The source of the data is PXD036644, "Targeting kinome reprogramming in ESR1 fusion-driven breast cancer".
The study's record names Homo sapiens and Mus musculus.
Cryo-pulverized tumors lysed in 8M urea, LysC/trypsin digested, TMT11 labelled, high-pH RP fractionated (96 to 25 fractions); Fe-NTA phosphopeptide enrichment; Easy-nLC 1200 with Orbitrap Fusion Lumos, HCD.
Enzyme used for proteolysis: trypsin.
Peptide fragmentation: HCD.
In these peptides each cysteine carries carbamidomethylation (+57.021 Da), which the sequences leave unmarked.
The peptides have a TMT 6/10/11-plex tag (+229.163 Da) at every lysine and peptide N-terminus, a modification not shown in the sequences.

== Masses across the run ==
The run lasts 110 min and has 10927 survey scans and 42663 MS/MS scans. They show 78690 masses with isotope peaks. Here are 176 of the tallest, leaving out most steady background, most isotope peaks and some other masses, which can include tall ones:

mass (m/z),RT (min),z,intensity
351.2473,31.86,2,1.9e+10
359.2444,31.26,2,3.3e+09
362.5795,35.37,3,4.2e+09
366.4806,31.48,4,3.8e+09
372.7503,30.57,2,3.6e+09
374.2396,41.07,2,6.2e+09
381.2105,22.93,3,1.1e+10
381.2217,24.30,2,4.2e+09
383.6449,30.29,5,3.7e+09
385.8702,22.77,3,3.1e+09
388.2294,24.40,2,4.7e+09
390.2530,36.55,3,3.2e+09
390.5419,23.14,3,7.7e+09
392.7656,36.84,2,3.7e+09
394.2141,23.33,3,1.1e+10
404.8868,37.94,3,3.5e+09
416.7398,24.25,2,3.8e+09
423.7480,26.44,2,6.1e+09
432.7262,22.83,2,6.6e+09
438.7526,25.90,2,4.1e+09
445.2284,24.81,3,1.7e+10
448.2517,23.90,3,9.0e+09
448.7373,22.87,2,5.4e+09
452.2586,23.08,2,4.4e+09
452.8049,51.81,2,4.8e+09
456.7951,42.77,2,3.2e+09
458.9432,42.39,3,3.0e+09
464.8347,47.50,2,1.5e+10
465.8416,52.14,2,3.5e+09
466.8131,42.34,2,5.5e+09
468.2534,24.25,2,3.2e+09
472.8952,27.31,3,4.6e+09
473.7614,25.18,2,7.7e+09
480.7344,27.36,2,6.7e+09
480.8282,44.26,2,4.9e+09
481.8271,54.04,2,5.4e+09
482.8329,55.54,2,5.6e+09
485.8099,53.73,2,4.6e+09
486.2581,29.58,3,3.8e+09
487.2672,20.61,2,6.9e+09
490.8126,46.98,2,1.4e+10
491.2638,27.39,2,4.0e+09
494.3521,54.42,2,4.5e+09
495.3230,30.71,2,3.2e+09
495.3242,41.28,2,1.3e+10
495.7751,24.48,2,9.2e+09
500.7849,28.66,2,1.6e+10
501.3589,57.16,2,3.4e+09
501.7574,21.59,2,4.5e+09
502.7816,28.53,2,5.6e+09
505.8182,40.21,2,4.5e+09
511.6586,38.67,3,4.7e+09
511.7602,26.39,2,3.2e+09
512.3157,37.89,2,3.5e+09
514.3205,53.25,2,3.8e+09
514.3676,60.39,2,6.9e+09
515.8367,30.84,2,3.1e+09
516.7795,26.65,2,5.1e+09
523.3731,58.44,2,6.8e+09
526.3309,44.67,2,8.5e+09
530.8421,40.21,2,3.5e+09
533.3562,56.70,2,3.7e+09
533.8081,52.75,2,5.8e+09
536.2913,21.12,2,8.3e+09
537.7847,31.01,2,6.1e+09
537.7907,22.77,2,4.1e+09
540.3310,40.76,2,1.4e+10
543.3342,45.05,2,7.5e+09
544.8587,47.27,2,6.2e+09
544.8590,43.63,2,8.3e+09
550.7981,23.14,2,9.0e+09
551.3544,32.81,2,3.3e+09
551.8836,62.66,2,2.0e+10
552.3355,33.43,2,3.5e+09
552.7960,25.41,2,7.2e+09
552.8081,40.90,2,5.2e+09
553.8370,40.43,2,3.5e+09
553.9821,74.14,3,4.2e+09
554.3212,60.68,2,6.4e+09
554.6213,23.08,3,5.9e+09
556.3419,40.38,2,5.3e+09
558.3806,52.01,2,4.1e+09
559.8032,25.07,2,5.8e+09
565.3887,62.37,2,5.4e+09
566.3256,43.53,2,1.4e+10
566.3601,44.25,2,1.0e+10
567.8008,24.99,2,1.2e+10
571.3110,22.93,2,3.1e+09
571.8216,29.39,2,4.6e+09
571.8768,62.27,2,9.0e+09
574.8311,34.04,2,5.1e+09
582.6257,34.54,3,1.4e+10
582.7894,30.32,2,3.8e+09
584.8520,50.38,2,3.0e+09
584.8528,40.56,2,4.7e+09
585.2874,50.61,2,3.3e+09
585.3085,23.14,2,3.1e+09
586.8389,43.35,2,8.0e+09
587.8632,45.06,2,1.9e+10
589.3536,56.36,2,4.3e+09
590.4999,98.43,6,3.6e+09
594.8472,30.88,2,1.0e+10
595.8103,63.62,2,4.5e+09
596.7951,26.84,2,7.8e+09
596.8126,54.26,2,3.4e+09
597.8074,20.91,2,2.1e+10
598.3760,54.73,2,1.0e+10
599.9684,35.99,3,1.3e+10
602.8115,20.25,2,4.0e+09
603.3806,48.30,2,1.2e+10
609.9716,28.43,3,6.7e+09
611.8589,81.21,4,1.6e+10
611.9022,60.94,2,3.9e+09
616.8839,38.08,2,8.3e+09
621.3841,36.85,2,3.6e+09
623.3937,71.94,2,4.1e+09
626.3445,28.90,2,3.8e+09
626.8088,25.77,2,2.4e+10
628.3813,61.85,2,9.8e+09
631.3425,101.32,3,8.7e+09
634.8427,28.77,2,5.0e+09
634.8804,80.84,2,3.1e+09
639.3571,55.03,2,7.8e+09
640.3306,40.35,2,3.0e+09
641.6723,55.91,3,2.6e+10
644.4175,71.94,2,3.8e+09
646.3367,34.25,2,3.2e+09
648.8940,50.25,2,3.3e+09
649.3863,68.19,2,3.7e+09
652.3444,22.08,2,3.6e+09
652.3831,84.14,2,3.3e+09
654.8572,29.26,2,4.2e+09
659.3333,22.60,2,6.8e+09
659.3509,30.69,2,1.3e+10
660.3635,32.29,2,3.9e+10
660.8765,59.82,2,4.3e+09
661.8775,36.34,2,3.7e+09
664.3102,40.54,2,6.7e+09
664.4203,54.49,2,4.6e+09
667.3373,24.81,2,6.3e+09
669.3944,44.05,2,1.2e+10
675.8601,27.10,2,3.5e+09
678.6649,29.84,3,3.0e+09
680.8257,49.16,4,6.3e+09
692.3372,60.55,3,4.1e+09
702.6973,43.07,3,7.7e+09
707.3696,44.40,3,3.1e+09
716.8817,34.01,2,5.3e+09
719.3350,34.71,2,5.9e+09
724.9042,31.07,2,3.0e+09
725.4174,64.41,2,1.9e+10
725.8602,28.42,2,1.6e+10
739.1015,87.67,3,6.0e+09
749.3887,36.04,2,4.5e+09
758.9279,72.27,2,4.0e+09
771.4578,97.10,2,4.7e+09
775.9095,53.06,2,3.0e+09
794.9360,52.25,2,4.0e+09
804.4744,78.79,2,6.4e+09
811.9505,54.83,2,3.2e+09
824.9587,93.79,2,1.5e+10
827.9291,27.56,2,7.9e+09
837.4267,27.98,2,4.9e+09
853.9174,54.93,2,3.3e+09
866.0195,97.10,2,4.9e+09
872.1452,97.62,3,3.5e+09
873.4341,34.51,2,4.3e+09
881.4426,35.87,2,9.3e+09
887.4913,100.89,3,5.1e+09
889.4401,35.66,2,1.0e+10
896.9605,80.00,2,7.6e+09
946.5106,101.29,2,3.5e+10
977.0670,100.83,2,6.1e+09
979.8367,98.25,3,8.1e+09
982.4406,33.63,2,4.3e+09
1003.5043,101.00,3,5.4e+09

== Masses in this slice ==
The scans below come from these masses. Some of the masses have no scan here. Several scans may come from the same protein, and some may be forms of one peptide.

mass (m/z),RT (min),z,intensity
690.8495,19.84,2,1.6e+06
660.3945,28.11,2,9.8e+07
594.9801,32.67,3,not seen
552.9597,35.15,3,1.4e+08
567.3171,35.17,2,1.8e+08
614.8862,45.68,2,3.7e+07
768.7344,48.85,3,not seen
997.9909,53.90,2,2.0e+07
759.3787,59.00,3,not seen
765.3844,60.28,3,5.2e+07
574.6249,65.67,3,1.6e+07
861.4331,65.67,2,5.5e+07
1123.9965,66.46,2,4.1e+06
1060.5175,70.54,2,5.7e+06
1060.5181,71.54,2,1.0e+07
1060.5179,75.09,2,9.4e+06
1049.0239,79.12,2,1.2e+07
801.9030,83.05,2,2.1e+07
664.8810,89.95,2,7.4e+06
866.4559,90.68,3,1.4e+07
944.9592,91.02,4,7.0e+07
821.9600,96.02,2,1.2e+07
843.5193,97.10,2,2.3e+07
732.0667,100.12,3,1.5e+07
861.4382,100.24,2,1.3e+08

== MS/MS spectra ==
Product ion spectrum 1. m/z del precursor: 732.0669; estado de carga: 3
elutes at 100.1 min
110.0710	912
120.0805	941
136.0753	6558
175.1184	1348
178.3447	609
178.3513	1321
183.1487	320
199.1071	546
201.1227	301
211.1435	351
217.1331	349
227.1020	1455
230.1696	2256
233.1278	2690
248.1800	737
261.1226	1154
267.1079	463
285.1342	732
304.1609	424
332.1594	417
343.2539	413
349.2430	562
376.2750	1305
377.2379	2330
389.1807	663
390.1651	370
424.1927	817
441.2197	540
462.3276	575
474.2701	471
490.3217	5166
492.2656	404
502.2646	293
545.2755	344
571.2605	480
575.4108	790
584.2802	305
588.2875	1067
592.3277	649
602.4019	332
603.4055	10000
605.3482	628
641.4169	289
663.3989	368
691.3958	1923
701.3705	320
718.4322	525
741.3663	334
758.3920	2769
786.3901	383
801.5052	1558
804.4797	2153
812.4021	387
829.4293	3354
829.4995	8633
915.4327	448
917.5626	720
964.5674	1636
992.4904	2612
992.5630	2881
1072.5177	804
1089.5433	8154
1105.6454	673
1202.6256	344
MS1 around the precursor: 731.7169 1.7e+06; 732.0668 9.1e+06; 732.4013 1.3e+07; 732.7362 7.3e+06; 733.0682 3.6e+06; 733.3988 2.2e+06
Explained peaks: 175.12 [y1] | 304.16 [y2] | 441.22 [y3] | 588.29 [y4] | 701.37 [y5] | 758.39 [y6] | 829.43 [y7] | 992.49 [y8] | 1089.54 [y9] | 545.28 [y9++] | 1202.63 [y10] | 377.24 [b1] | 490.32 [b2] | 603.41 [b3] | 829.50 [b5] | 992.56 [b6] | 1105.65 [b7] | 424.19 [y3-NH3] | 571.26 [y4-NH3] | 741.37 [y6-NH3] | 812.40 [y7-NH3] | 1072.52 [y9-NH3] | 349.24 [a1] | 462.33 [a2] | 575.41 [a3] | 801.51 [a5] | 964.57 [a6] | 183.15 [internal LP-CO] | 199.11 [internal PE-CO] | 211.14 [internal LP] | 227.10 [internal PE] | 233.13 [internal PY-CO] | 261.12 [internal PY] | 267.11 [internal HE] | 285.13 [internal FH] | 332.16 [internal PYA] | 389.18 [internal PYAG] | 390.17 [internal PEY] | 502.26 [internal PYAGI] | 110.07 [imm(H)] | 120.08 [imm(F)] | 136.08 [imm(Y)] | 230.17 [tag ion]
Ranked matches:
- FLLPEYLPYAGIFHER 0.99

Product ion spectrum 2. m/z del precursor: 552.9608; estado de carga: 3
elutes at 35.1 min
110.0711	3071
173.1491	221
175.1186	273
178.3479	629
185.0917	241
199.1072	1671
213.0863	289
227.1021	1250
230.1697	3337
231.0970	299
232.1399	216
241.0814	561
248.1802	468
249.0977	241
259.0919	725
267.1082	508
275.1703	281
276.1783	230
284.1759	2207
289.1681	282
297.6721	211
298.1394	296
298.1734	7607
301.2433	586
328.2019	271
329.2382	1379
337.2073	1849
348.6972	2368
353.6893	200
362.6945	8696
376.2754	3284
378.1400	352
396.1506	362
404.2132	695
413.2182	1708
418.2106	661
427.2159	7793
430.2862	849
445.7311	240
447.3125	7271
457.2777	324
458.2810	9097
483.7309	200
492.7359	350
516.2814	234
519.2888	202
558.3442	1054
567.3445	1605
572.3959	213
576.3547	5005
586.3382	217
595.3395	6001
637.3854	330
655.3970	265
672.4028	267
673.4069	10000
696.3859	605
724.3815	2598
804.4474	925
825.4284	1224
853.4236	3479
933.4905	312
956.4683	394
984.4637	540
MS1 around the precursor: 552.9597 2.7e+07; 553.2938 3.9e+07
Explained peaks: 376.28 [y1] | 447.31 [y2] | 576.35 [y3] | 673.41 [y4] | 337.21 [y4++] | 804.45 [y5] | 933.49 [y6] | 329.24 [b1] | 458.28 [b2] | 595.34 [b3] | 298.17 [b3++] | 724.38 [b4] | 362.69 [b4++] | 853.42 [b5] | 427.22 [b5++] | 984.46 [b6] | 492.74 [b6++] | 558.34 [y3-H2O] | 655.40 [y4-H2O] | 328.20 [y4-H2O++] | 289.17 [b3-H2O++] | 353.69 [b4-H2O++] | 418.21 [b5-H2O++] | 483.73 [b6-H2O++] | 301.24 [a1] | 430.29 [a2] | 567.34 [a3] | 696.39 [a4] | 825.43 [a5] | 956.47 [a6] | 199.11 [internal PE-CO] | 227.10 [internal PE] | 231.10 [internal EE-CO] | 241.08 [internal EE-H2O] | 249.10 [internal EH-H2O] | 259.09 [internal EE] | 267.11 [internal EH] | 298.14 [internal PEA] | 378.14 [internal EHE-H2O] | 396.15 [internal EHE] | 110.07 [imm(H)] | 230.17 [tag ion]
Ranked matches:
- VEHEEMPEAK 0.99

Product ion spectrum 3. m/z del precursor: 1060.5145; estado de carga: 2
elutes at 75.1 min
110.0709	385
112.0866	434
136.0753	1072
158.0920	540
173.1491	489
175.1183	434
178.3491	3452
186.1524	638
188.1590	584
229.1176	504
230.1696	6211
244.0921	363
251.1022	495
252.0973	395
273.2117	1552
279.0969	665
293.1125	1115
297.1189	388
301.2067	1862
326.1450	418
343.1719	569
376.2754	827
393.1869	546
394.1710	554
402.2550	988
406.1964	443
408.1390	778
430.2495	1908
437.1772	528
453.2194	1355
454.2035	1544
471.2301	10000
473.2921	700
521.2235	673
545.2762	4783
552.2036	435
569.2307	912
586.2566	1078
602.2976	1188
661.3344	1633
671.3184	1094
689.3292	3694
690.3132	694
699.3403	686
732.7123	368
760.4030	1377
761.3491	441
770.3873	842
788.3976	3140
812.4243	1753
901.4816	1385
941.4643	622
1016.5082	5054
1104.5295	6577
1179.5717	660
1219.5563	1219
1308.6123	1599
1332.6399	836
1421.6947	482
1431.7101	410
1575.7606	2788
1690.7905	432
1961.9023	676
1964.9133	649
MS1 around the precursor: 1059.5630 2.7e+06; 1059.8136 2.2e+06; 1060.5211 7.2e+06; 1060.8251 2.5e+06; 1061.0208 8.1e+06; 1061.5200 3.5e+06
Explained peaks: 175.12 [y1] | 343.17 [y3] | 471.23 [y4] | 586.26 [y5] | 699.34 [y6] | 812.42 [y7] | 941.46 [y8] | 1104.53 [y9] | 1219.56 [y10] | 1332.64 [y11] | 1431.71 [y12] | 1575.76 [y14] | 1690.79 [y15] | 301.21 [b1] | 430.25 [b2] | 545.28 [b3] | 602.30 [b4] | 689.33 [b5] | 788.40 [b6] | 901.48 [b7] | 1016.51 [b8] | 1179.57 [b9] | 1308.61 [b10] | 1421.69 [b11] | 158.09 [y1-NH3] | 326.15 [y3-NH3] | 453.22 [y4-H2O] | 454.20 [y4-NH3] | 569.23 [y5-NH3] | 671.32 [b5-H2O] | 770.39 [b6-H2O] | 273.21 [a1] | 402.26 [a2] | 661.33 [a5] | 760.40 [a6] | 229.12 [internal ID] | 244.09 [internal DQ] | 251.10 [internal DY-CO] | 279.10 [internal DY] | 293.11 [internal YE] | 297.12 [internal QD(-h2o)A] | 406.20 [internal YEL] | 408.14 [internal DYE] | 521.22 [internal IDYE] | 112.09 [imm(R-NH3)] | 136.08 [imm(Y)] | 230.17 [tag ion]
Ranked matches:
- AEDGSVIDYELIDQD(-h2o)AR 0.90

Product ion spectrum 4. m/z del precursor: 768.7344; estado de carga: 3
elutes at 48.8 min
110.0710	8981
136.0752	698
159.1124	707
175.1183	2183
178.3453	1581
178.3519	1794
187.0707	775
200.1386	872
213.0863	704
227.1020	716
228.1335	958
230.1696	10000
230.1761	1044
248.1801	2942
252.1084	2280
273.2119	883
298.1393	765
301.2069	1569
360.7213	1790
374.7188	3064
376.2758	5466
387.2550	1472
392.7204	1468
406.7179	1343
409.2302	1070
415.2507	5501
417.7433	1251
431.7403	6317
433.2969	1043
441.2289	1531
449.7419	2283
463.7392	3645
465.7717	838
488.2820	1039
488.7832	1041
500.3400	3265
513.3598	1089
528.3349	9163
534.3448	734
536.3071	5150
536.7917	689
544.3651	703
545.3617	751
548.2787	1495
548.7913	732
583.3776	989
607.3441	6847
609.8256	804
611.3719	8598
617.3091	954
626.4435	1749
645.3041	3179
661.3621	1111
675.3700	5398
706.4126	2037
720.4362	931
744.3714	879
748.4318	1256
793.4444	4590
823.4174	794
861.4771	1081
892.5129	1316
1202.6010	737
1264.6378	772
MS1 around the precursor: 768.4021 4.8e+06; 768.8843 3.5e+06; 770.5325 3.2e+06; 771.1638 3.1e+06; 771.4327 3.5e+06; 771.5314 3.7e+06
Explained peaks: no assignments
Ranked matches: no reliable match

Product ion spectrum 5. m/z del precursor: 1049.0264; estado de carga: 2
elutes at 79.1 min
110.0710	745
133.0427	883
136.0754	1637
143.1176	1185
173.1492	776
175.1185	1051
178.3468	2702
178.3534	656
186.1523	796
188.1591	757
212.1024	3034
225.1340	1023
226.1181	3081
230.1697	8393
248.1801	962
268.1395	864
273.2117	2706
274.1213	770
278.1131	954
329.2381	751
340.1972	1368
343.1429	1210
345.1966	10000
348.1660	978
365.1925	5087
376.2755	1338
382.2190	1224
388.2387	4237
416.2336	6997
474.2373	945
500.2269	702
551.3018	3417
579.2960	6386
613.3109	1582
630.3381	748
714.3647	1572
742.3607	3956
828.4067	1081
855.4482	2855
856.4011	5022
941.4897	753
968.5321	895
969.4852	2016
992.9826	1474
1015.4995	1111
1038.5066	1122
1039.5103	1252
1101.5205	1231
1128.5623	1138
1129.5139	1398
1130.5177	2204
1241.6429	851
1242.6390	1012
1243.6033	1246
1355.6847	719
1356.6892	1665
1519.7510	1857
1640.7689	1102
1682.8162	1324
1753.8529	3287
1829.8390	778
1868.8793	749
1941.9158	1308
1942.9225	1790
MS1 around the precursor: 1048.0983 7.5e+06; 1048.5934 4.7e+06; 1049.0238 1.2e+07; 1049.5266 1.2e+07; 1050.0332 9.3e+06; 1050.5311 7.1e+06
Explained peaks: 474.24 [y4] | 630.34 [y5] | 855.45 [y7] | 968.53 [y8] | 1128.56 [y9] | 1241.64 [y10] | 1355.68 [y11] | 345.20 [b1] | 416.23 [b2] | 579.30 [b3] | 742.36 [b4] | 856.40 [b5] | 969.49 [b6] | 1129.51 [b7] | 613.31 [y5-NH3] | 388.24 [a2] | 551.30 [a3] | 714.36 [a4] | 828.41 [a5] | 941.49 [a6] | 1101.52 [a7] | 212.10 [internal PN] | 226.12 [internal PQ] | 274.12 [internal LC] | 278.11 [internal YN] | 343.14 [internal PNM] | 382.22 [internal PQR] | 133.04 [imm(C(cam))] | 136.08 [imm(Y)] | 230.17 [tag ion] | 1242.64 [y10 iso1]
Ranked matches:
- DAYYNLCLPQRPNMI 0.99

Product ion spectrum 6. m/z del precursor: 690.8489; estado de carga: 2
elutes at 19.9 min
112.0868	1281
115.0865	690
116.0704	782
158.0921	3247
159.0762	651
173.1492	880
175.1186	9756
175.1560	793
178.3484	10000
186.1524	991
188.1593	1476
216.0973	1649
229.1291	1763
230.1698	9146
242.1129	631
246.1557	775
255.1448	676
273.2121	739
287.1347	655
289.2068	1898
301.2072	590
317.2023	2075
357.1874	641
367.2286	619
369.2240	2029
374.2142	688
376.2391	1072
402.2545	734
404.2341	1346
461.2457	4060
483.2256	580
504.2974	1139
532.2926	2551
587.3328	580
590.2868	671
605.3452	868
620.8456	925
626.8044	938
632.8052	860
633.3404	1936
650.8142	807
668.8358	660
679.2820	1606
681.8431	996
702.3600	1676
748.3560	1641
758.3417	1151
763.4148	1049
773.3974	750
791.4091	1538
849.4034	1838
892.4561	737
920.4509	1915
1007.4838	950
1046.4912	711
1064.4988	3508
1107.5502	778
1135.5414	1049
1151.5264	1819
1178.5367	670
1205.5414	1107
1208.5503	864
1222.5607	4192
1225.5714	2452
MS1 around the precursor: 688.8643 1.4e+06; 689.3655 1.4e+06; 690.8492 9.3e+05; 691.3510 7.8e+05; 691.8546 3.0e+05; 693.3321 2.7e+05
Explained peaks: 175.12 [y1] | 246.16 [y2] | 374.21 [y4] | 461.25 [y5] | 590.29 [y6] | 748.36 [y8] | 849.40 [y9] | 317.20 [b1] | 404.23 [b2] | 532.29 [b3] | 633.34 [b4] | 791.41 [b6] | 920.45 [b7] | 1007.48 [b8] | 1064.50 [b9] | 1135.54 [b10] | 158.09 [y1-NH3] | 229.13 [y2-NH3] | 357.19 [y4-NH3] | 287.13 [y6-NH3++] | 773.40 [b6-H2O] | 1046.49 [b9-H2O] | 289.21 [a1] | 376.24 [a2] | 504.30 [a3] | 605.35 [a4] | 763.41 [a6] | 892.46 [a7] | 1107.55 [a10] | 681.84 [precursor-H2O++] | 159.08 [internal TG] | 216.10 [internal SQ] | 112.09 [imm(R-NH3)] | 230.17 [tag ion]
Ranked matches:
- SSQTGTESGAAR 0.99

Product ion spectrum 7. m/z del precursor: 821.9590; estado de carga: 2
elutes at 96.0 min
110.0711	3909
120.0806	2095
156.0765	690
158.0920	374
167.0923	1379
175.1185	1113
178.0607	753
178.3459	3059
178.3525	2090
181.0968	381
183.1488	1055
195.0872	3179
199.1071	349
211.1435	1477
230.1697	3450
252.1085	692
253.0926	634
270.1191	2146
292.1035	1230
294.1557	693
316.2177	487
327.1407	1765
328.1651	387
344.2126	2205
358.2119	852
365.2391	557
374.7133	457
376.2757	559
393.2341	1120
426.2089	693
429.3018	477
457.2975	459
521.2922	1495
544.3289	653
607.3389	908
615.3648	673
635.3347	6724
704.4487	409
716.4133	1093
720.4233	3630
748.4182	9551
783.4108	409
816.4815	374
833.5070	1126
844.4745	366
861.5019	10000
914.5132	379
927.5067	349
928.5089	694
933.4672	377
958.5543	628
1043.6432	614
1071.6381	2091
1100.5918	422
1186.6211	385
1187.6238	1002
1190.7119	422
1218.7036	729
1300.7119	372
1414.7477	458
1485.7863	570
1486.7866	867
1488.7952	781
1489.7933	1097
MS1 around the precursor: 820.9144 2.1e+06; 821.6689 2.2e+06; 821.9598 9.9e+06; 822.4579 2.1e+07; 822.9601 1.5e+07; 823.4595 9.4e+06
Explained peaks: 175.12 [y1] | 927.51 [y7] | 1186.62 [y10] | 344.21 [b1] | 457.30 [b2] | 544.33 [b3] | 615.36 [b4] | 716.41 [b5] | 914.51 [b7] | 158.09 [y1-NH3] | 316.22 [a1] | 429.30 [a2] | 120.08 [imm(F)] | 230.17 [tag ion]
Ranked matches:
- NISATPTFLFFR 0.85
- something else 0.15

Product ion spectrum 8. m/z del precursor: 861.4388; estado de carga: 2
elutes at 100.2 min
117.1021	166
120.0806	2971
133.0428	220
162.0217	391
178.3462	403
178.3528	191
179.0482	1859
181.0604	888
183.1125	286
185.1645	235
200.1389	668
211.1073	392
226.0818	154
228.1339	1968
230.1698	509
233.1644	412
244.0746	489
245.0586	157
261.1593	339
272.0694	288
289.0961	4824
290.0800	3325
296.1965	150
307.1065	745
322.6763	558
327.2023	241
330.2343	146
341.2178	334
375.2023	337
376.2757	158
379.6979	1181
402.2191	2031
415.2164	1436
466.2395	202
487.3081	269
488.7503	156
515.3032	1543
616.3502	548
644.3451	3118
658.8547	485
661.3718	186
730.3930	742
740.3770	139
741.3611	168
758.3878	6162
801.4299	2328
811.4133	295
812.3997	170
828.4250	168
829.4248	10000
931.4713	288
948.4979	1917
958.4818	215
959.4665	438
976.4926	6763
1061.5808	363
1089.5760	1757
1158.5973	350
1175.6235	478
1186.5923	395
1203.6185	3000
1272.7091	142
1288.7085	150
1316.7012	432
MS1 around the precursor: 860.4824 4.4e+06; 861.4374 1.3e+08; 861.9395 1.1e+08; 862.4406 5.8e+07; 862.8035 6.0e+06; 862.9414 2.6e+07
Explained peaks: 179.05 [y1] | 307.11 [y2] | 402.22 [b2] | 515.30 [b3] | 644.35 [b4] | 758.39 [b5] | 829.42 [b6] | 976.49 [b7] | 1089.58 [b8] | 1203.62 [b9] | 1316.70 [b10] | 289.10 [y2-H2O] | 290.08 [y2-NH3] | 740.38 [b5-H2O] | 741.36 [b5-NH3] | 811.41 [b6-H2O] | 812.40 [b6-NH3] | 958.48 [b7-H2O] | 959.47 [b7-NH3] | 1186.59 [b9-NH3] | 487.31 [a3] | 616.35 [a4] | 730.39 [a5] | 801.43 [a6] | 948.50 [a7] | 1061.58 [a8] | 1175.62 [a9] | 1288.71 [a10] | 200.14 [internal LN-CO] | 228.13 [internal LN] | 233.16 [internal FL-CO] | 261.16 [internal FL] | 327.20 [internal NLV] | 341.22 [internal LNL] | 375.20 [internal FLN] | 120.08 [imm(F)] | 133.04 [imm(C(cam))] | 230.17 [tag ion]
Ranked matches:
- GDLENAFLNLVQC 0.99

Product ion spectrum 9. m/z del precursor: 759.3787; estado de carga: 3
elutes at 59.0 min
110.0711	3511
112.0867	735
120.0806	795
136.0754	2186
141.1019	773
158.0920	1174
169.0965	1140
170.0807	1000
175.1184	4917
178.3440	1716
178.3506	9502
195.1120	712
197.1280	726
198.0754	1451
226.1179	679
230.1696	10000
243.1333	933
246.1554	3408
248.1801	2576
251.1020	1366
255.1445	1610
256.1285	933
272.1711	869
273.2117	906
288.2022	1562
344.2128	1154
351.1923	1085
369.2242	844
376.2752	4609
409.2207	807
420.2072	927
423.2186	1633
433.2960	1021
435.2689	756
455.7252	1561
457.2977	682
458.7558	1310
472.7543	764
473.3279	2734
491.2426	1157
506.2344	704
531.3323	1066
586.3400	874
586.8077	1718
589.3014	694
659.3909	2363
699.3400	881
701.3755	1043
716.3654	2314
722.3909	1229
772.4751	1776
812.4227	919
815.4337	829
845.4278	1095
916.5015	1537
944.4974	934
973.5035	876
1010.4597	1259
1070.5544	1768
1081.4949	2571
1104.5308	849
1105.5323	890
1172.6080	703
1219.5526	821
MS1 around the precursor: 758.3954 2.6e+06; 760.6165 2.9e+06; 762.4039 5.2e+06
Explained peaks: 175.12 [y1] | 246.16 [y2] | 699.34 [y6] | 812.42 [y7] | 1104.53 [y9] | 1219.55 [y10] | 701.38 [b4] | 351.19 [b4++] | 845.43 [b6] | 423.22 [b6++] | 944.50 [b7] | 472.75 [b7++] | 1172.61 [b9] | 586.81 [b9++] | 158.09 [y1-NH3] | 916.50 [a7] | 112.09 [imm(R-NH3)] | 136.08 [imm(Y)] | 230.17 [tag ion] | 1105.53 [y9 iso1]
Ranked matches:
- RAEDGSVIDYELIDQD(-h2o)AR 0.45
- RAEDGSVIDYELID(-h2o)QDAR 0.40
The site of the modification is ambiguous.

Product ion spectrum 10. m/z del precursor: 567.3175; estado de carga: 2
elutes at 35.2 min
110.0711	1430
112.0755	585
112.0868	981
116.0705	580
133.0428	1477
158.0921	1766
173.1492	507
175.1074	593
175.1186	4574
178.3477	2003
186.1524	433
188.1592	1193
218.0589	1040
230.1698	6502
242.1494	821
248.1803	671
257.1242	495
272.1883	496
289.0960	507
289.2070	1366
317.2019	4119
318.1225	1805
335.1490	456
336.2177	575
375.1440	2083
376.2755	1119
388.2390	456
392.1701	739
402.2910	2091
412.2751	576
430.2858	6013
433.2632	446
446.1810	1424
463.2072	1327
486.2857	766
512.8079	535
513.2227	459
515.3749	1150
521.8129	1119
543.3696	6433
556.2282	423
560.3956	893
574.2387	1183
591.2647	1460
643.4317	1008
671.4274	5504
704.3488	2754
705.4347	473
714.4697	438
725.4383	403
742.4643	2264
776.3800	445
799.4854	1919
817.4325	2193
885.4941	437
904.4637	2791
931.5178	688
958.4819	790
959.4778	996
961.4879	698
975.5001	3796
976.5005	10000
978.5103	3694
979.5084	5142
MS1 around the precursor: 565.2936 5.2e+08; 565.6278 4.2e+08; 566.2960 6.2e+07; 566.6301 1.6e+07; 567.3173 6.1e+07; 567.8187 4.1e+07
Explained peaks: 175.12 [y1] | 335.15 [y2] | 392.17 [y3] | 463.21 [y4] | 591.26 [y5] | 704.35 [y6] | 817.43 [y7] | 317.20 [b1] | 430.29 [b2] | 543.37 [b3] | 671.43 [b4] | 742.46 [b5] | 799.49 [b6] | 158.09 [y1-NH3] | 318.12 [y2-NH3] | 375.14 [y3-NH3] | 446.18 [y4-NH3] | 574.24 [y5-NH3] | 412.28 [b2-H2O] | 725.44 [b5-NH3] | 289.21 [a1] | 402.29 [a2] | 515.37 [a3] | 643.43 [a4] | 714.47 [a5] | 218.06 [internal GC] | 242.15 [internal IQ] | 257.12 [internal QAG] | 289.10 [internal AGC] | 112.09 [imm(R-NH3)] | 133.04 [imm(C(cam))] | 230.17 [tag ion]
Ranked matches:
- SIIQAGCR 0.99

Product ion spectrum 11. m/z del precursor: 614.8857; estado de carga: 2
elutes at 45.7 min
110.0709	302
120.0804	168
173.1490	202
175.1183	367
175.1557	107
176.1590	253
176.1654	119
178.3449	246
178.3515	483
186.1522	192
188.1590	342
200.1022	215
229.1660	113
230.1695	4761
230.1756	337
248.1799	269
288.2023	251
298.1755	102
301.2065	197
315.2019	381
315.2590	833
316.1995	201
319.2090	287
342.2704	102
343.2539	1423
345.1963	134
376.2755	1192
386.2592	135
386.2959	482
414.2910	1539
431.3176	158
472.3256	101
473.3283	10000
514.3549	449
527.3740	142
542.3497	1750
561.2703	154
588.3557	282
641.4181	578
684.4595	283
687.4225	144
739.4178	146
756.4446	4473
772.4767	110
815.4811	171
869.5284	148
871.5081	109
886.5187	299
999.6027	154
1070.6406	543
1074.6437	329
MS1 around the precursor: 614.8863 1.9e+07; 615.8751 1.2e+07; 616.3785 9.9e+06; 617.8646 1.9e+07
Explained peaks: 376.28 [y1] | 473.33 [y2] | 588.36 [y3] | 687.42 [y4] | 301.21 [b1] | 542.35 [b4] | 641.42 [b5] | 756.44 [b6] | 514.35 [a4] | 230.17 [tag ion]
Ranked matches:
- AGALVDPK 0.95

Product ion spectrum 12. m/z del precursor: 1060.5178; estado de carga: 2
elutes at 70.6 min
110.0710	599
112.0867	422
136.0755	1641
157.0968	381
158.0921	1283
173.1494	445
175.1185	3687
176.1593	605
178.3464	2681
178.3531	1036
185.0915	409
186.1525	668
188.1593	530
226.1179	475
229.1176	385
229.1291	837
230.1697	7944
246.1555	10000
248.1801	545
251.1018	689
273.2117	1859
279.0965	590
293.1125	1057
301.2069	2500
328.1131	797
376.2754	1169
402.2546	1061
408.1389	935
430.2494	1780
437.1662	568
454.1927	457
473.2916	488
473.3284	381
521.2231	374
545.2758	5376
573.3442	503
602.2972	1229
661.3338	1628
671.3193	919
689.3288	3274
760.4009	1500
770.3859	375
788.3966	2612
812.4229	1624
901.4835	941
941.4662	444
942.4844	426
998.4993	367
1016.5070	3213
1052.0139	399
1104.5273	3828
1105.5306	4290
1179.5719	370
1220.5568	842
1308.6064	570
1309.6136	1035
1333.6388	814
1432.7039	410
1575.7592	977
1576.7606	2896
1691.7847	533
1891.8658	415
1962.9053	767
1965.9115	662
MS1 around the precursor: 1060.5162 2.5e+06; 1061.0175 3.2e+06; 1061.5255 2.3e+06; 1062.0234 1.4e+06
Explained peaks: 175.12 [y1] | 246.16 [y2] | 812.42 [y7] | 941.47 [y8] | 1104.53 [y9] | 1575.76 [y14] | 301.21 [b1] | 430.25 [b2] | 545.28 [b3] | 602.30 [b4] | 689.33 [b5] | 788.40 [b6] | 901.48 [b7] | 1016.51 [b8] | 1179.57 [b9] | 1308.61 [b10] | 158.09 [y1-NH3] | 229.13 [y2-NH3] | 671.32 [b5-H2O] | 770.39 [b6-H2O] | 998.50 [b8-H2O] | 273.21 [a1] | 402.25 [a2] | 661.33 [a5] | 760.40 [a6] | 1052.01 [precursor-NH3++] | 229.12 [internal ID] | 251.10 [internal DY-CO] | 279.10 [internal DY] | 293.11 [internal YE] | 408.14 [internal DYE] | 454.19 [internal ID(-h2o)QD] | 521.22 [internal IDYE] | 112.09 [imm(R-NH3)] | 136.08 [imm(Y)] | 230.17 [tag ion] | 1105.53 [y9 iso1]
Ranked matches:
- AEDGSVIDYELID(-h2o)QDAR 0.45
- AEDGSVIDYELIDQD(-h2o)AR 0.45
- something else 0.10
The site of the modification is ambiguous.

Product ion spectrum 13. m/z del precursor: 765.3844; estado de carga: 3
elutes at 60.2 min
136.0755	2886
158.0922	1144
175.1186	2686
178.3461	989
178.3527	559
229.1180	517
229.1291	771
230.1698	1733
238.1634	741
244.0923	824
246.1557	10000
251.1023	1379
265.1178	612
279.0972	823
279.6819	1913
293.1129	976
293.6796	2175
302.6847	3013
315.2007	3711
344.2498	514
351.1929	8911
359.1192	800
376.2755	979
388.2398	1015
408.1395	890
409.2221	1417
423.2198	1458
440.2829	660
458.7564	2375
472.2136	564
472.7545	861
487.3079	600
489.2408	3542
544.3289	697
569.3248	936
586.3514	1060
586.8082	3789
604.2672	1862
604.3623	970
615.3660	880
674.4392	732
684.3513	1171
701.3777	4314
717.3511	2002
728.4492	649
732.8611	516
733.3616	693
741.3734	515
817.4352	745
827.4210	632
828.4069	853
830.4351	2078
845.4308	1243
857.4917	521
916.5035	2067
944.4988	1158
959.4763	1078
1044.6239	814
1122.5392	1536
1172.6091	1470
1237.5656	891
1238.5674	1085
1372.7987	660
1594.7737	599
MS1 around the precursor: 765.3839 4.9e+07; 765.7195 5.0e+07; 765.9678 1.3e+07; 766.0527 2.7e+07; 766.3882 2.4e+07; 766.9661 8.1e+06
Explained peaks: 175.12 [y1] | 246.16 [y2] | 489.24 [y4] | 604.27 [y5] | 717.35 [y6] | 830.44 [y7] | 959.48 [y8] | 1122.54 [y9] | 1237.57 [y10] | 586.35 [b3] | 293.68 [b3++] | 701.38 [b4] | 351.19 [b4++] | 845.43 [b6] | 423.22 [b6++] | 944.50 [b7] | 472.75 [b7++] | 1172.61 [b9] | 586.81 [b9++] | 732.86 [b11++] | 158.09 [y1-NH3] | 229.13 [y2-NH3] | 472.21 [y4-NH3] | 440.28 [b2-NH3] | 569.32 [b3-NH3] | 684.35 [b4-NH3] | 741.37 [b5-NH3] | 827.42 [b6-H2O] | 828.41 [b6-NH3] | 817.44 [a6] | 916.50 [a7] | 229.12 [internal ID] | 244.09 [internal DQ] | 251.10 [internal DY-CO] | 265.12 [internal YE-CO] | 279.10 [internal DY] | 293.11 [internal YE] | 359.12 [internal DQD] | 408.14 [internal DYE] | 136.08 [imm(Y)] | 230.17 [tag ion] | 733.36 [b11++ iso1] | 1238.57 [y10 iso1]
Ranked matches:
- RAEDGSVIDYELIDQDAR 0.99

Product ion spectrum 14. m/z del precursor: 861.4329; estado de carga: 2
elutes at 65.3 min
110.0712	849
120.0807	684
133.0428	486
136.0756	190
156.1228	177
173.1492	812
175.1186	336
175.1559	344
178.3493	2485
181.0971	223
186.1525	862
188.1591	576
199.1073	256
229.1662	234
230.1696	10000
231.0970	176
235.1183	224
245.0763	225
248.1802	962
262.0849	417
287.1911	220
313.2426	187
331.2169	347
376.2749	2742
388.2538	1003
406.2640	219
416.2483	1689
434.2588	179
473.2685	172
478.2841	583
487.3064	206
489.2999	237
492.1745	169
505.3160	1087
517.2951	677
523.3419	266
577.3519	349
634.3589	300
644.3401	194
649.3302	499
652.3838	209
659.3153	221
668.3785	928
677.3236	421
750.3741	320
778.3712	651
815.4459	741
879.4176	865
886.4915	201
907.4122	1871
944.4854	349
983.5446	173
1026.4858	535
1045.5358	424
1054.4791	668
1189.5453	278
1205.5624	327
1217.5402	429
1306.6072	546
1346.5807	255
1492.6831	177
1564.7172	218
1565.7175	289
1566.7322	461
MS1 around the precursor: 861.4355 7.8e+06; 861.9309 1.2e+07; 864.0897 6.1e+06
Explained peaks: 376.27 [y1] | 505.32 [y2] | 668.38 [y3] | 815.45 [y4] | 944.49 [y5] | 1045.54 [y6] | 1205.56 [y7] | 1306.61 [y8] | 416.25 [b1] | 517.30 [b2] | 677.32 [b3] | 778.37 [b4] | 907.41 [b5] | 1054.48 [b6] | 1217.54 [b7] | 1346.58 [b8] | 487.31 [y2-H2O] | 659.32 [b3-H2O] | 388.25 [a1] | 489.30 [a2] | 649.33 [a3] | 750.37 [a4] | 879.42 [a5] | 1026.49 [a6] | 1189.55 [a7] | 492.17 [internal TCTE] | 120.08 [imm(F)] | 133.04 [imm(C(cam))] | 136.08 [imm(Y)] | 230.17 [tag ion]
Ranked matches:
- WTCTEFYEK 0.99

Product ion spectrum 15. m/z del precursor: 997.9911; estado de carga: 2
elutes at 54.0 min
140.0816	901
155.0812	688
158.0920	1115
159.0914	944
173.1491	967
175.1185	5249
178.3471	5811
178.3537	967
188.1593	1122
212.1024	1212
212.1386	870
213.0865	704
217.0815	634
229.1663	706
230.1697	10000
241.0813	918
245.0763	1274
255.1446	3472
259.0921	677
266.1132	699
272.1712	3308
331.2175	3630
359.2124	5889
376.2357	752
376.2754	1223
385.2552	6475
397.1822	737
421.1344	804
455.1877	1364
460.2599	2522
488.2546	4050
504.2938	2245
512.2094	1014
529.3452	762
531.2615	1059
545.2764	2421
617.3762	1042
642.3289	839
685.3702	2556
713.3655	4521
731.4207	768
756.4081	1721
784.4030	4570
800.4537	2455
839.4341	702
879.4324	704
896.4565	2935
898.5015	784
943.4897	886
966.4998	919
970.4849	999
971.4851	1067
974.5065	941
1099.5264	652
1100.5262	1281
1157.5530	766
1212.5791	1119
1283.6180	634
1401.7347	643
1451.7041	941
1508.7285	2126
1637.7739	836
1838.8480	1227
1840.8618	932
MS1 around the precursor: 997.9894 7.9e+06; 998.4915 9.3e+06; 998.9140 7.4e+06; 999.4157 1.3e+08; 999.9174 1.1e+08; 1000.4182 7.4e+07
Explained peaks: 175.12 [y1] | 272.17 [y2] | 385.26 [y3] | 839.43 [y7] | 896.46 [y8] | 359.21 [b1] | 488.25 [b2] | 545.28 [b3] | 642.33 [b4] | 713.37 [b5] | 784.40 [b6] | 970.48 [b7] | 1099.53 [b8] | 158.09 [y1-NH3] | 255.14 [y2-NH3] | 879.43 [y8-NH3] | 331.22 [a1] | 460.26 [a2] | 685.37 [a5] | 756.41 [a6] | 155.08 [internal GP] | 212.10 [internal PN] | 397.18 [internal GPNQ] | 455.19 [internal PNQD] | 159.09 [imm(W)] | 230.17 [tag ion] | 971.49 [b7 iso1]
Ranked matches:
- EEGPAAWEGPNQDLPR 0.99

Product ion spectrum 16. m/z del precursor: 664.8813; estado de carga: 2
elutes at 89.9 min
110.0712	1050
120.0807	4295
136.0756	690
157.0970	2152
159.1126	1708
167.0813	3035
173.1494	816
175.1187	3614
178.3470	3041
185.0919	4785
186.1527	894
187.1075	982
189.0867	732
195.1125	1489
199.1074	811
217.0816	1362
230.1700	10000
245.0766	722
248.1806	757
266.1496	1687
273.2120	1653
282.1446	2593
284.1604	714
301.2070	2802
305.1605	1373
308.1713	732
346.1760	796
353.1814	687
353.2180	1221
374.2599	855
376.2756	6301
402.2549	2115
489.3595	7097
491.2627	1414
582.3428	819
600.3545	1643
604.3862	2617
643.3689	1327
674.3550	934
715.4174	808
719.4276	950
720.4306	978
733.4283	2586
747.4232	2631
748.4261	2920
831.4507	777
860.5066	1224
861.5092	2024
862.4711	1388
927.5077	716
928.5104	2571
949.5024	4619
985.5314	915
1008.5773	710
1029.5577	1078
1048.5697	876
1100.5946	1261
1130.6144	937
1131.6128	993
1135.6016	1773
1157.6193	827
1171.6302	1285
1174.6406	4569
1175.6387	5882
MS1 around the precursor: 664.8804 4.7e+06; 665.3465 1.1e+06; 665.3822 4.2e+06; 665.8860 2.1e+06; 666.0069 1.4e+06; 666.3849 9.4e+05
Against scan 7, the neutral mass is about 314.16 Da lighter. Shared peaks include scan 7's y1 and y7. Shifted by that mass: that scan's b4 to 301.21 (b1 here), b5 to 402.25 (b2 here), b7 to 600.35 (b4 here).
Explained peaks: 175.12 [y1] | 582.34 [y4] | 927.51 [y7] | 301.21 [b1] | 402.25 [b2] | 600.35 [b4] | 747.42 [b5] | 860.51 [b6] | 305.16 [y2-NH3] | 273.21 [a1] | 374.26 [a2] | 719.43 [a5] | 120.08 [imm(F)] | 230.17 [tag ion]
Ranked matches:
- ATPTFLFFR 0.99

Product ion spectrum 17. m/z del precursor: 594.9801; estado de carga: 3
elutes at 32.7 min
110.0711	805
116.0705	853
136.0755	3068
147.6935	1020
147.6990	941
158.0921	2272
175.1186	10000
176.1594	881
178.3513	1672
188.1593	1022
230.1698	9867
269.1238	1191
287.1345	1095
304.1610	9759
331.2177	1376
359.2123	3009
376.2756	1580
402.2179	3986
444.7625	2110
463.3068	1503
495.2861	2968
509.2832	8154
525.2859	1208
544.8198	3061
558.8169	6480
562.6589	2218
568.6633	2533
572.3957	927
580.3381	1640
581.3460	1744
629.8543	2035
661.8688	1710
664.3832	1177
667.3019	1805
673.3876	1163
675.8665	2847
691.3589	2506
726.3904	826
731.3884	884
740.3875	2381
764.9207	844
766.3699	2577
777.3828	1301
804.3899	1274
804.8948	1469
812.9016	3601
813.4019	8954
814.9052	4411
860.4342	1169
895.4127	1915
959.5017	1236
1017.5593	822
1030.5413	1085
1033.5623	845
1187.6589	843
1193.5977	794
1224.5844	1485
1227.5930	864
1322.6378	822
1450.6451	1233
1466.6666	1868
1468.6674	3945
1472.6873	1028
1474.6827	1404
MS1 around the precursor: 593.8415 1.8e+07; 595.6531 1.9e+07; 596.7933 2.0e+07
Explained peaks: 175.12 [y1] | 304.16 [y2] | 667.30 [y5] | 766.37 [y6] | 895.41 [y7] | 691.36 [y9++] | 402.22 [b2] | 444.76 [b4++] | 1017.56 [b5] | 509.28 [b5++] | 558.82 [b6++] | 1187.66 [b7] | 675.87 [b8++] | 740.39 [b9++] | 158.09 [y1-NH3] | 287.13 [y2-NH3] | 731.39 [b9-H2O++] | 136.08 [imm(Y)] | 230.17 [tag ion]
Ranked matches:
- GDKEEVAYEER 0.99

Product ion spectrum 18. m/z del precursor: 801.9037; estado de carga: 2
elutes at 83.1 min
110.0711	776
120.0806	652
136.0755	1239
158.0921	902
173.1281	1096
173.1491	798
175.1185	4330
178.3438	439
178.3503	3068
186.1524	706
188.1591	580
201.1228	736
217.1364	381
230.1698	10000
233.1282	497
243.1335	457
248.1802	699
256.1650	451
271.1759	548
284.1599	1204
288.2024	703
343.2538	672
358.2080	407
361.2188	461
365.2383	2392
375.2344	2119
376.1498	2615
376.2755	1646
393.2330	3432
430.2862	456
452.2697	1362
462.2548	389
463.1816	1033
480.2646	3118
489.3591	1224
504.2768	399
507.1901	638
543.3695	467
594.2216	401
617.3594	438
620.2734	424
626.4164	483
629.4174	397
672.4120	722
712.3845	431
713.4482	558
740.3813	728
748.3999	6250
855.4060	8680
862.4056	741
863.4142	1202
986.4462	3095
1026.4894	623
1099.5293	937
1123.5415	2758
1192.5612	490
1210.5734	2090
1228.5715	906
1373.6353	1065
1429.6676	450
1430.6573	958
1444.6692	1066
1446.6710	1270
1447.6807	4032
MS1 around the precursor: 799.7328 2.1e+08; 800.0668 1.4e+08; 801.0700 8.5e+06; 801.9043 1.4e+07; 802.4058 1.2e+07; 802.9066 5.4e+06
Explained peaks: 175.12 [y1] | 288.20 [y2] | 375.23 [y3] | 504.28 [y4] | 617.36 [y5] | 748.40 [y6] | 1026.49 [y8] | 1123.54 [y9] | 1210.57 [y10] | 393.23 [b1] | 480.26 [b2] | 740.38 [b4] | 855.41 [b5] | 986.45 [b6] | 1099.53 [b7] | 1228.57 [b8] | 158.09 [y1-NH3] | 271.18 [y2-NH3] | 358.21 [y3-NH3] | 1192.56 [y10-H2O] | 462.25 [b2-H2O] | 365.24 [a1] | 452.27 [a2] | 712.38 [a4] | 173.13 [internal SI-CO] | 201.12 [internal SI] | 243.13 [internal LE] | 376.15 [internal PYD] | 463.18 [internal SPYD] | 507.19 [internal PYDM] | 620.27 [internal PYDML] | 136.08 [imm(Y)] | 230.17 [tag ion]
Ranked matches:
- YSPYDMLESIR 0.99

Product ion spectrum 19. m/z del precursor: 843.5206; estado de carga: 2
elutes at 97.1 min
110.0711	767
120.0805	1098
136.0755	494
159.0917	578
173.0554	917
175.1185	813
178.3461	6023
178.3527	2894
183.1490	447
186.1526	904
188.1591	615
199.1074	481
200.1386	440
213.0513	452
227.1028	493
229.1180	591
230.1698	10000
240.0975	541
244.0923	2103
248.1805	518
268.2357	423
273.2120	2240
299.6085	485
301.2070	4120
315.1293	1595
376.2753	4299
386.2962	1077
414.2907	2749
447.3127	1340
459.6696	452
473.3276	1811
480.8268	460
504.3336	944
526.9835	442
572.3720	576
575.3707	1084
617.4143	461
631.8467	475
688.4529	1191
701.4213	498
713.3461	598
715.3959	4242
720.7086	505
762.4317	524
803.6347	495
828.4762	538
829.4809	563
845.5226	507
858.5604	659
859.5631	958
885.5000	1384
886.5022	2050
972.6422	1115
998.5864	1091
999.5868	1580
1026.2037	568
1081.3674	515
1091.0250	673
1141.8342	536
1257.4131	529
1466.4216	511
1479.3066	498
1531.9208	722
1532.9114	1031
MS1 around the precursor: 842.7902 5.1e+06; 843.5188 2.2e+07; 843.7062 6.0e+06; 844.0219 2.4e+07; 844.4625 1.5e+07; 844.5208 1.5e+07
Explained peaks: 376.28 [y1] | 447.31 [y2] | 575.37 [y3] | 688.45 [y4] | 858.56 [y6] | 301.21 [b1] | 414.29 [b2] | 715.40 [b4] | 828.48 [b5] | 885.50 [b6] | 998.59 [b7] | 273.21 [a1] | 386.30 [a2] | 572.37 [a3] | 159.09 [imm(W)] | 230.17 [tag ion] | 829.48 [b5 iso1]
Ranked matches:
- ALWDLGIIQAK 0.99

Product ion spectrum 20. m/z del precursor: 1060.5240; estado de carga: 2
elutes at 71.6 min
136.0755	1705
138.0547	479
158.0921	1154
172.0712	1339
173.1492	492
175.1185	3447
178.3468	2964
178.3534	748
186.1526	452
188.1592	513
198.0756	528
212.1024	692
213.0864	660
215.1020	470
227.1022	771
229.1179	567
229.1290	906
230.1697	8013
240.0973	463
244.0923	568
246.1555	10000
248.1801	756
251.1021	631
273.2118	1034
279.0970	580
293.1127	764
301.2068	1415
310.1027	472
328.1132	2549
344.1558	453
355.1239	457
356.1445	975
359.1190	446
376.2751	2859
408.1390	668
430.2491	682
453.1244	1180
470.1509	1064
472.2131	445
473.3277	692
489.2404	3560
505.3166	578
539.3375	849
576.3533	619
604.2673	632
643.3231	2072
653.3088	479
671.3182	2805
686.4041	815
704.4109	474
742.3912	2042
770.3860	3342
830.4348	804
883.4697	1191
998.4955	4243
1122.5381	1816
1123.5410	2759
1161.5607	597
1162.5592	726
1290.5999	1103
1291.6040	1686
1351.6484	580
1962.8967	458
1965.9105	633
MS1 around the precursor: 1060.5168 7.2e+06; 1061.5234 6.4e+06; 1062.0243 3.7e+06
The same precursor as scan 3, but 3 min earlier. A modification may sit on another residue here, which would move the fragments between the two sites. Recurring here: scan 3's b1, b2 and y1.
Explained peaks: 175.12 [y1] | 246.16 [y2] | 489.24 [y4] | 604.27 [y5] | 830.43 [y7] | 1122.54 [y9] | 301.21 [b1] | 430.25 [b2] | 671.32 [b5] | 770.39 [b6] | 883.47 [b7] | 998.50 [b8] | 1161.56 [b9] | 1290.60 [b10] | 158.09 [y1-NH3] | 229.13 [y2-NH3] | 344.16 [y3-NH3] | 472.21 [y4-NH3] | 653.31 [b5-H2O] | 273.21 [a1] | 643.32 [a5] | 742.39 [a6] | 229.12 [internal ID] | 244.09 [internal DQ] | 251.10 [internal DY-CO] | 279.10 [internal DY] | 293.11 [internal YE] | 359.12 [internal DQD] | 408.14 [internal DYE] | 136.08 [imm(Y)] | 230.17 [tag ion] | 1162.56 [b9 iso1] | 1291.60 [b10 iso1]
Ranked matches:
- AED(-h2o)GSVIDYELIDQDAR 0.75
- AEDGS(-h2o)VIDYELIDQDAR 0.15
The site of the modification is ambiguous.

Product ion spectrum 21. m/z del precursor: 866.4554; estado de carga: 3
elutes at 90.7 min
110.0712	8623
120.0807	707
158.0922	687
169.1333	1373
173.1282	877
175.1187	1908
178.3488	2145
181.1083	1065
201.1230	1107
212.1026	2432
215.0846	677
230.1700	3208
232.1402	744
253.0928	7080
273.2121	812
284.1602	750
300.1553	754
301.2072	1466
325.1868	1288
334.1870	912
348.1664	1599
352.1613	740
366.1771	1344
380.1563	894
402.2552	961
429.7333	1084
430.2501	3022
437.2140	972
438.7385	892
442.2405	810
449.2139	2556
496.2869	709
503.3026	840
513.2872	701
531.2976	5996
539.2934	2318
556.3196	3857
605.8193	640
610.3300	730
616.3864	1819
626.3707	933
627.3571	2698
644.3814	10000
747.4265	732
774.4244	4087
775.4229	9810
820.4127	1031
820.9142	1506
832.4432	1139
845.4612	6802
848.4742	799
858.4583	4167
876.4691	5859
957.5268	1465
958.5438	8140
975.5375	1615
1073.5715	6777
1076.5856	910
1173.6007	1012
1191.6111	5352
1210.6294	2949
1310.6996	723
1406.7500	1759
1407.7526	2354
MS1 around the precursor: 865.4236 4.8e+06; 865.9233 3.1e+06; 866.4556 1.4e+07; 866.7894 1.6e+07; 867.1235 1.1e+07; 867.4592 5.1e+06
Explained peaks: 175.12 [y1] | 232.14 [y2] | 556.32 [y5] | 627.36 [y6] | 774.42 [y7] | 845.46 [y8] | 958.54 [y9] | 1073.57 [y10] | 1210.63 [y11] | 605.82 [y11++] | 1406.75 [y13] | 301.21 [b1] | 430.25 [b2] | 531.30 [b3] | 644.38 [b4] | 775.42 [b5] | 876.47 [b6] | 975.54 [b7] | 1076.59 [b8] | 1191.61 [b9] | 820.41 [b13++] | 158.09 [y1-NH3] | 442.24 [y4-NH3] | 539.29 [y5-NH3] | 610.33 [y6-NH3] | 513.29 [b3-H2O] | 626.37 [b4-H2O] | 858.46 [b6-H2O] | 957.53 [b7-H2O] | 1173.60 [b9-H2O] | 273.21 [a1] | 402.26 [a2] | 503.30 [a3] | 616.39 [a4] | 747.43 [a5] | 848.47 [a6] | 173.13 [internal TV-CO] | 201.12 [internal TV] | 212.10 [internal PN] | 253.09 [internal HD] | 300.16 [internal DIA] | 325.19 [internal PNL] | 334.19 [internal PVH] | 352.16 [internal VHD] | 366.18 [internal HDI] | 437.21 [internal HDIA] | 449.21 [internal DPVH] | 110.07 [imm(H)] | 120.08 [imm(F)] | 230.17 [tag ion] | 820.91 [b13++ iso1] | 1407.75 [y13 iso1]
Ranked matches:
- AETLMTVTDPVHDIAFAPNLGR 0.99

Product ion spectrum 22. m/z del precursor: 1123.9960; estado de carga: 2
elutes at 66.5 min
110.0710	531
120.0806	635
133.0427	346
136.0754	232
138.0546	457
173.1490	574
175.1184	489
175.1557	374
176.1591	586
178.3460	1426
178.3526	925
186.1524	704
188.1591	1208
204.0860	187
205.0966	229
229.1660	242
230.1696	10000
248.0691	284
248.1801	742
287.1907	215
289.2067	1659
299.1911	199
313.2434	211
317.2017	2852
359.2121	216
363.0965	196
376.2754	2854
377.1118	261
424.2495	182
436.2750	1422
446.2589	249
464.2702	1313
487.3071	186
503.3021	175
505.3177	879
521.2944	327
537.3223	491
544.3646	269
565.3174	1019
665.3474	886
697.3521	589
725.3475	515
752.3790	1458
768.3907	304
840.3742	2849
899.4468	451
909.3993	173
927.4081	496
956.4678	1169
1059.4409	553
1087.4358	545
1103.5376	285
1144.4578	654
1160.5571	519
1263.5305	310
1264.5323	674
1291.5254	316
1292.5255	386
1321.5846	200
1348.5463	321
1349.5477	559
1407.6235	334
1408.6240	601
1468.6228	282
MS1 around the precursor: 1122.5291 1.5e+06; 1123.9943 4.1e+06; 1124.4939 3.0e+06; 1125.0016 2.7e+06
Explained peaks: 376.28 [y1] | 505.32 [y2] | 665.35 [y3] | 752.38 [y4] | 899.45 [y5] | 956.47 [y6] | 1103.54 [y7] | 1160.56 [y8] | 1407.62 [y10] | 317.20 [b1] | 464.27 [b2] | 565.32 [b3] | 725.35 [b4] | 840.37 [b5] | 927.41 [b6] | 1087.44 [b7] | 1144.46 [b8] | 1291.53 [b9] | 1348.55 [b10] | 487.31 [y2-H2O] | 446.26 [b2-H2O] | 909.40 [b6-H2O] | 289.21 [a1] | 436.28 [a2] | 537.32 [a3] | 697.35 [a4] | 1059.44 [a7] | 1263.53 [a9] | 205.10 [internal GF] | 248.07 [internal SC] | 363.10 [internal CDS] | 377.11 [internal TCD] | 120.08 [imm(F)] | 133.04 [imm(C(cam))] | 230.17 [tag ion] | 1292.53 [b9 iso1]
Ranked matches:
- SFTCDSCGFGFSCEK 0.99

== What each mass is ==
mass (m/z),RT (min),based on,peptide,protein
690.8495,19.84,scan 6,SSQTGTESGAAR,Ambra1
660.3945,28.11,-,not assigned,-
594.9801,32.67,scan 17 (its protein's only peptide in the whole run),GDKEEVAYEER,HEBP1 (rests on one peptide)
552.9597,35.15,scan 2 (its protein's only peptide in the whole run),VEHEEMPEAK,C17orf75 (or a close relative) (rests on one peptide)
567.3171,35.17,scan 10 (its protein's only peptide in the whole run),SIIQAGCR,COQ7 (rests on one peptide)
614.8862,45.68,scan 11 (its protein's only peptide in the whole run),AGALVDPK,EHMT1 (rests on one peptide)
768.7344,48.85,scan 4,not assigned,-
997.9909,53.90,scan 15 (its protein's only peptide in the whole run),EEGPAAWEGPNQDLPR,CUEDC2 (rests on one peptide)
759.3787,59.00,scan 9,RAEDGSVIDYELIDQD(-h2o)AR (site uncertain),ANXA2
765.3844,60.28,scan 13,RAEDGSVIDYELIDQDAR,ANXA2
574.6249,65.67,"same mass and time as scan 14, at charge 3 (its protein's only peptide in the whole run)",WTCTEFYEK,TSC22D1 (rests on one peptide)
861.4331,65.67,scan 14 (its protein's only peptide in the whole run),WTCTEFYEK,TSC22D1 (rests on one peptide)
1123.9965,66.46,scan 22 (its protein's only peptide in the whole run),SFTCDSCGFGFSCEK,ZBTB1 (rests on one peptide)
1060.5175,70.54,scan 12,AEDGSVIDYELID(-h2o)QDAR (site uncertain),ANXA2
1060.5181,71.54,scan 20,AED(-h2o)GSVIDYELIDQDAR (site uncertain),ANXA2
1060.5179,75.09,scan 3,AEDGSVIDYELIDQD(-h2o)AR,ANXA2
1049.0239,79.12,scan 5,DAYYNLCLPQRPNMI,UFSP2
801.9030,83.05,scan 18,YSPYDMLESIR,ANXA2 (or a close relative)
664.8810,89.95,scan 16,ATPTFLFFR,TXNL1
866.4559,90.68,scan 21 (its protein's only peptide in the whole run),AETLMTVTDPVHDIAFAPNLGR,SEH1L (rests on one peptide)
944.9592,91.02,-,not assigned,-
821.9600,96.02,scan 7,NISATPTFLFFR,TXNL1
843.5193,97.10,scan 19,ALWDLGIIQAK,KIF13B
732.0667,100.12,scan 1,FLLPEYLPYAGIFHER,Ambra1
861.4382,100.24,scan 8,GDLENAFLNLVQC,ANXA2

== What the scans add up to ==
- Scans 1 and 6: 2 peptides of Activating molecule in BECN1-regulated autophagy protein 1 (Ambra1, A2AH22, Mus musculus). These scans cover residues 810-825 and 1192-1203 of its 1300 residues.
- Scans 3, 8, 9, 12, 13, 18 and 20: 4 peptides of Annexin A2 (ANXA2, P07355). These scans cover residues 179-196, 235-245 and 250-262 of its 339 residues. 1 of the peptides could also come from a close relative.
- Scans 7 and 16: 2 peptides of Thioredoxin-like protein 1 (TXNL1, O43396). These scans cover residues 72-83 of its 289 residues.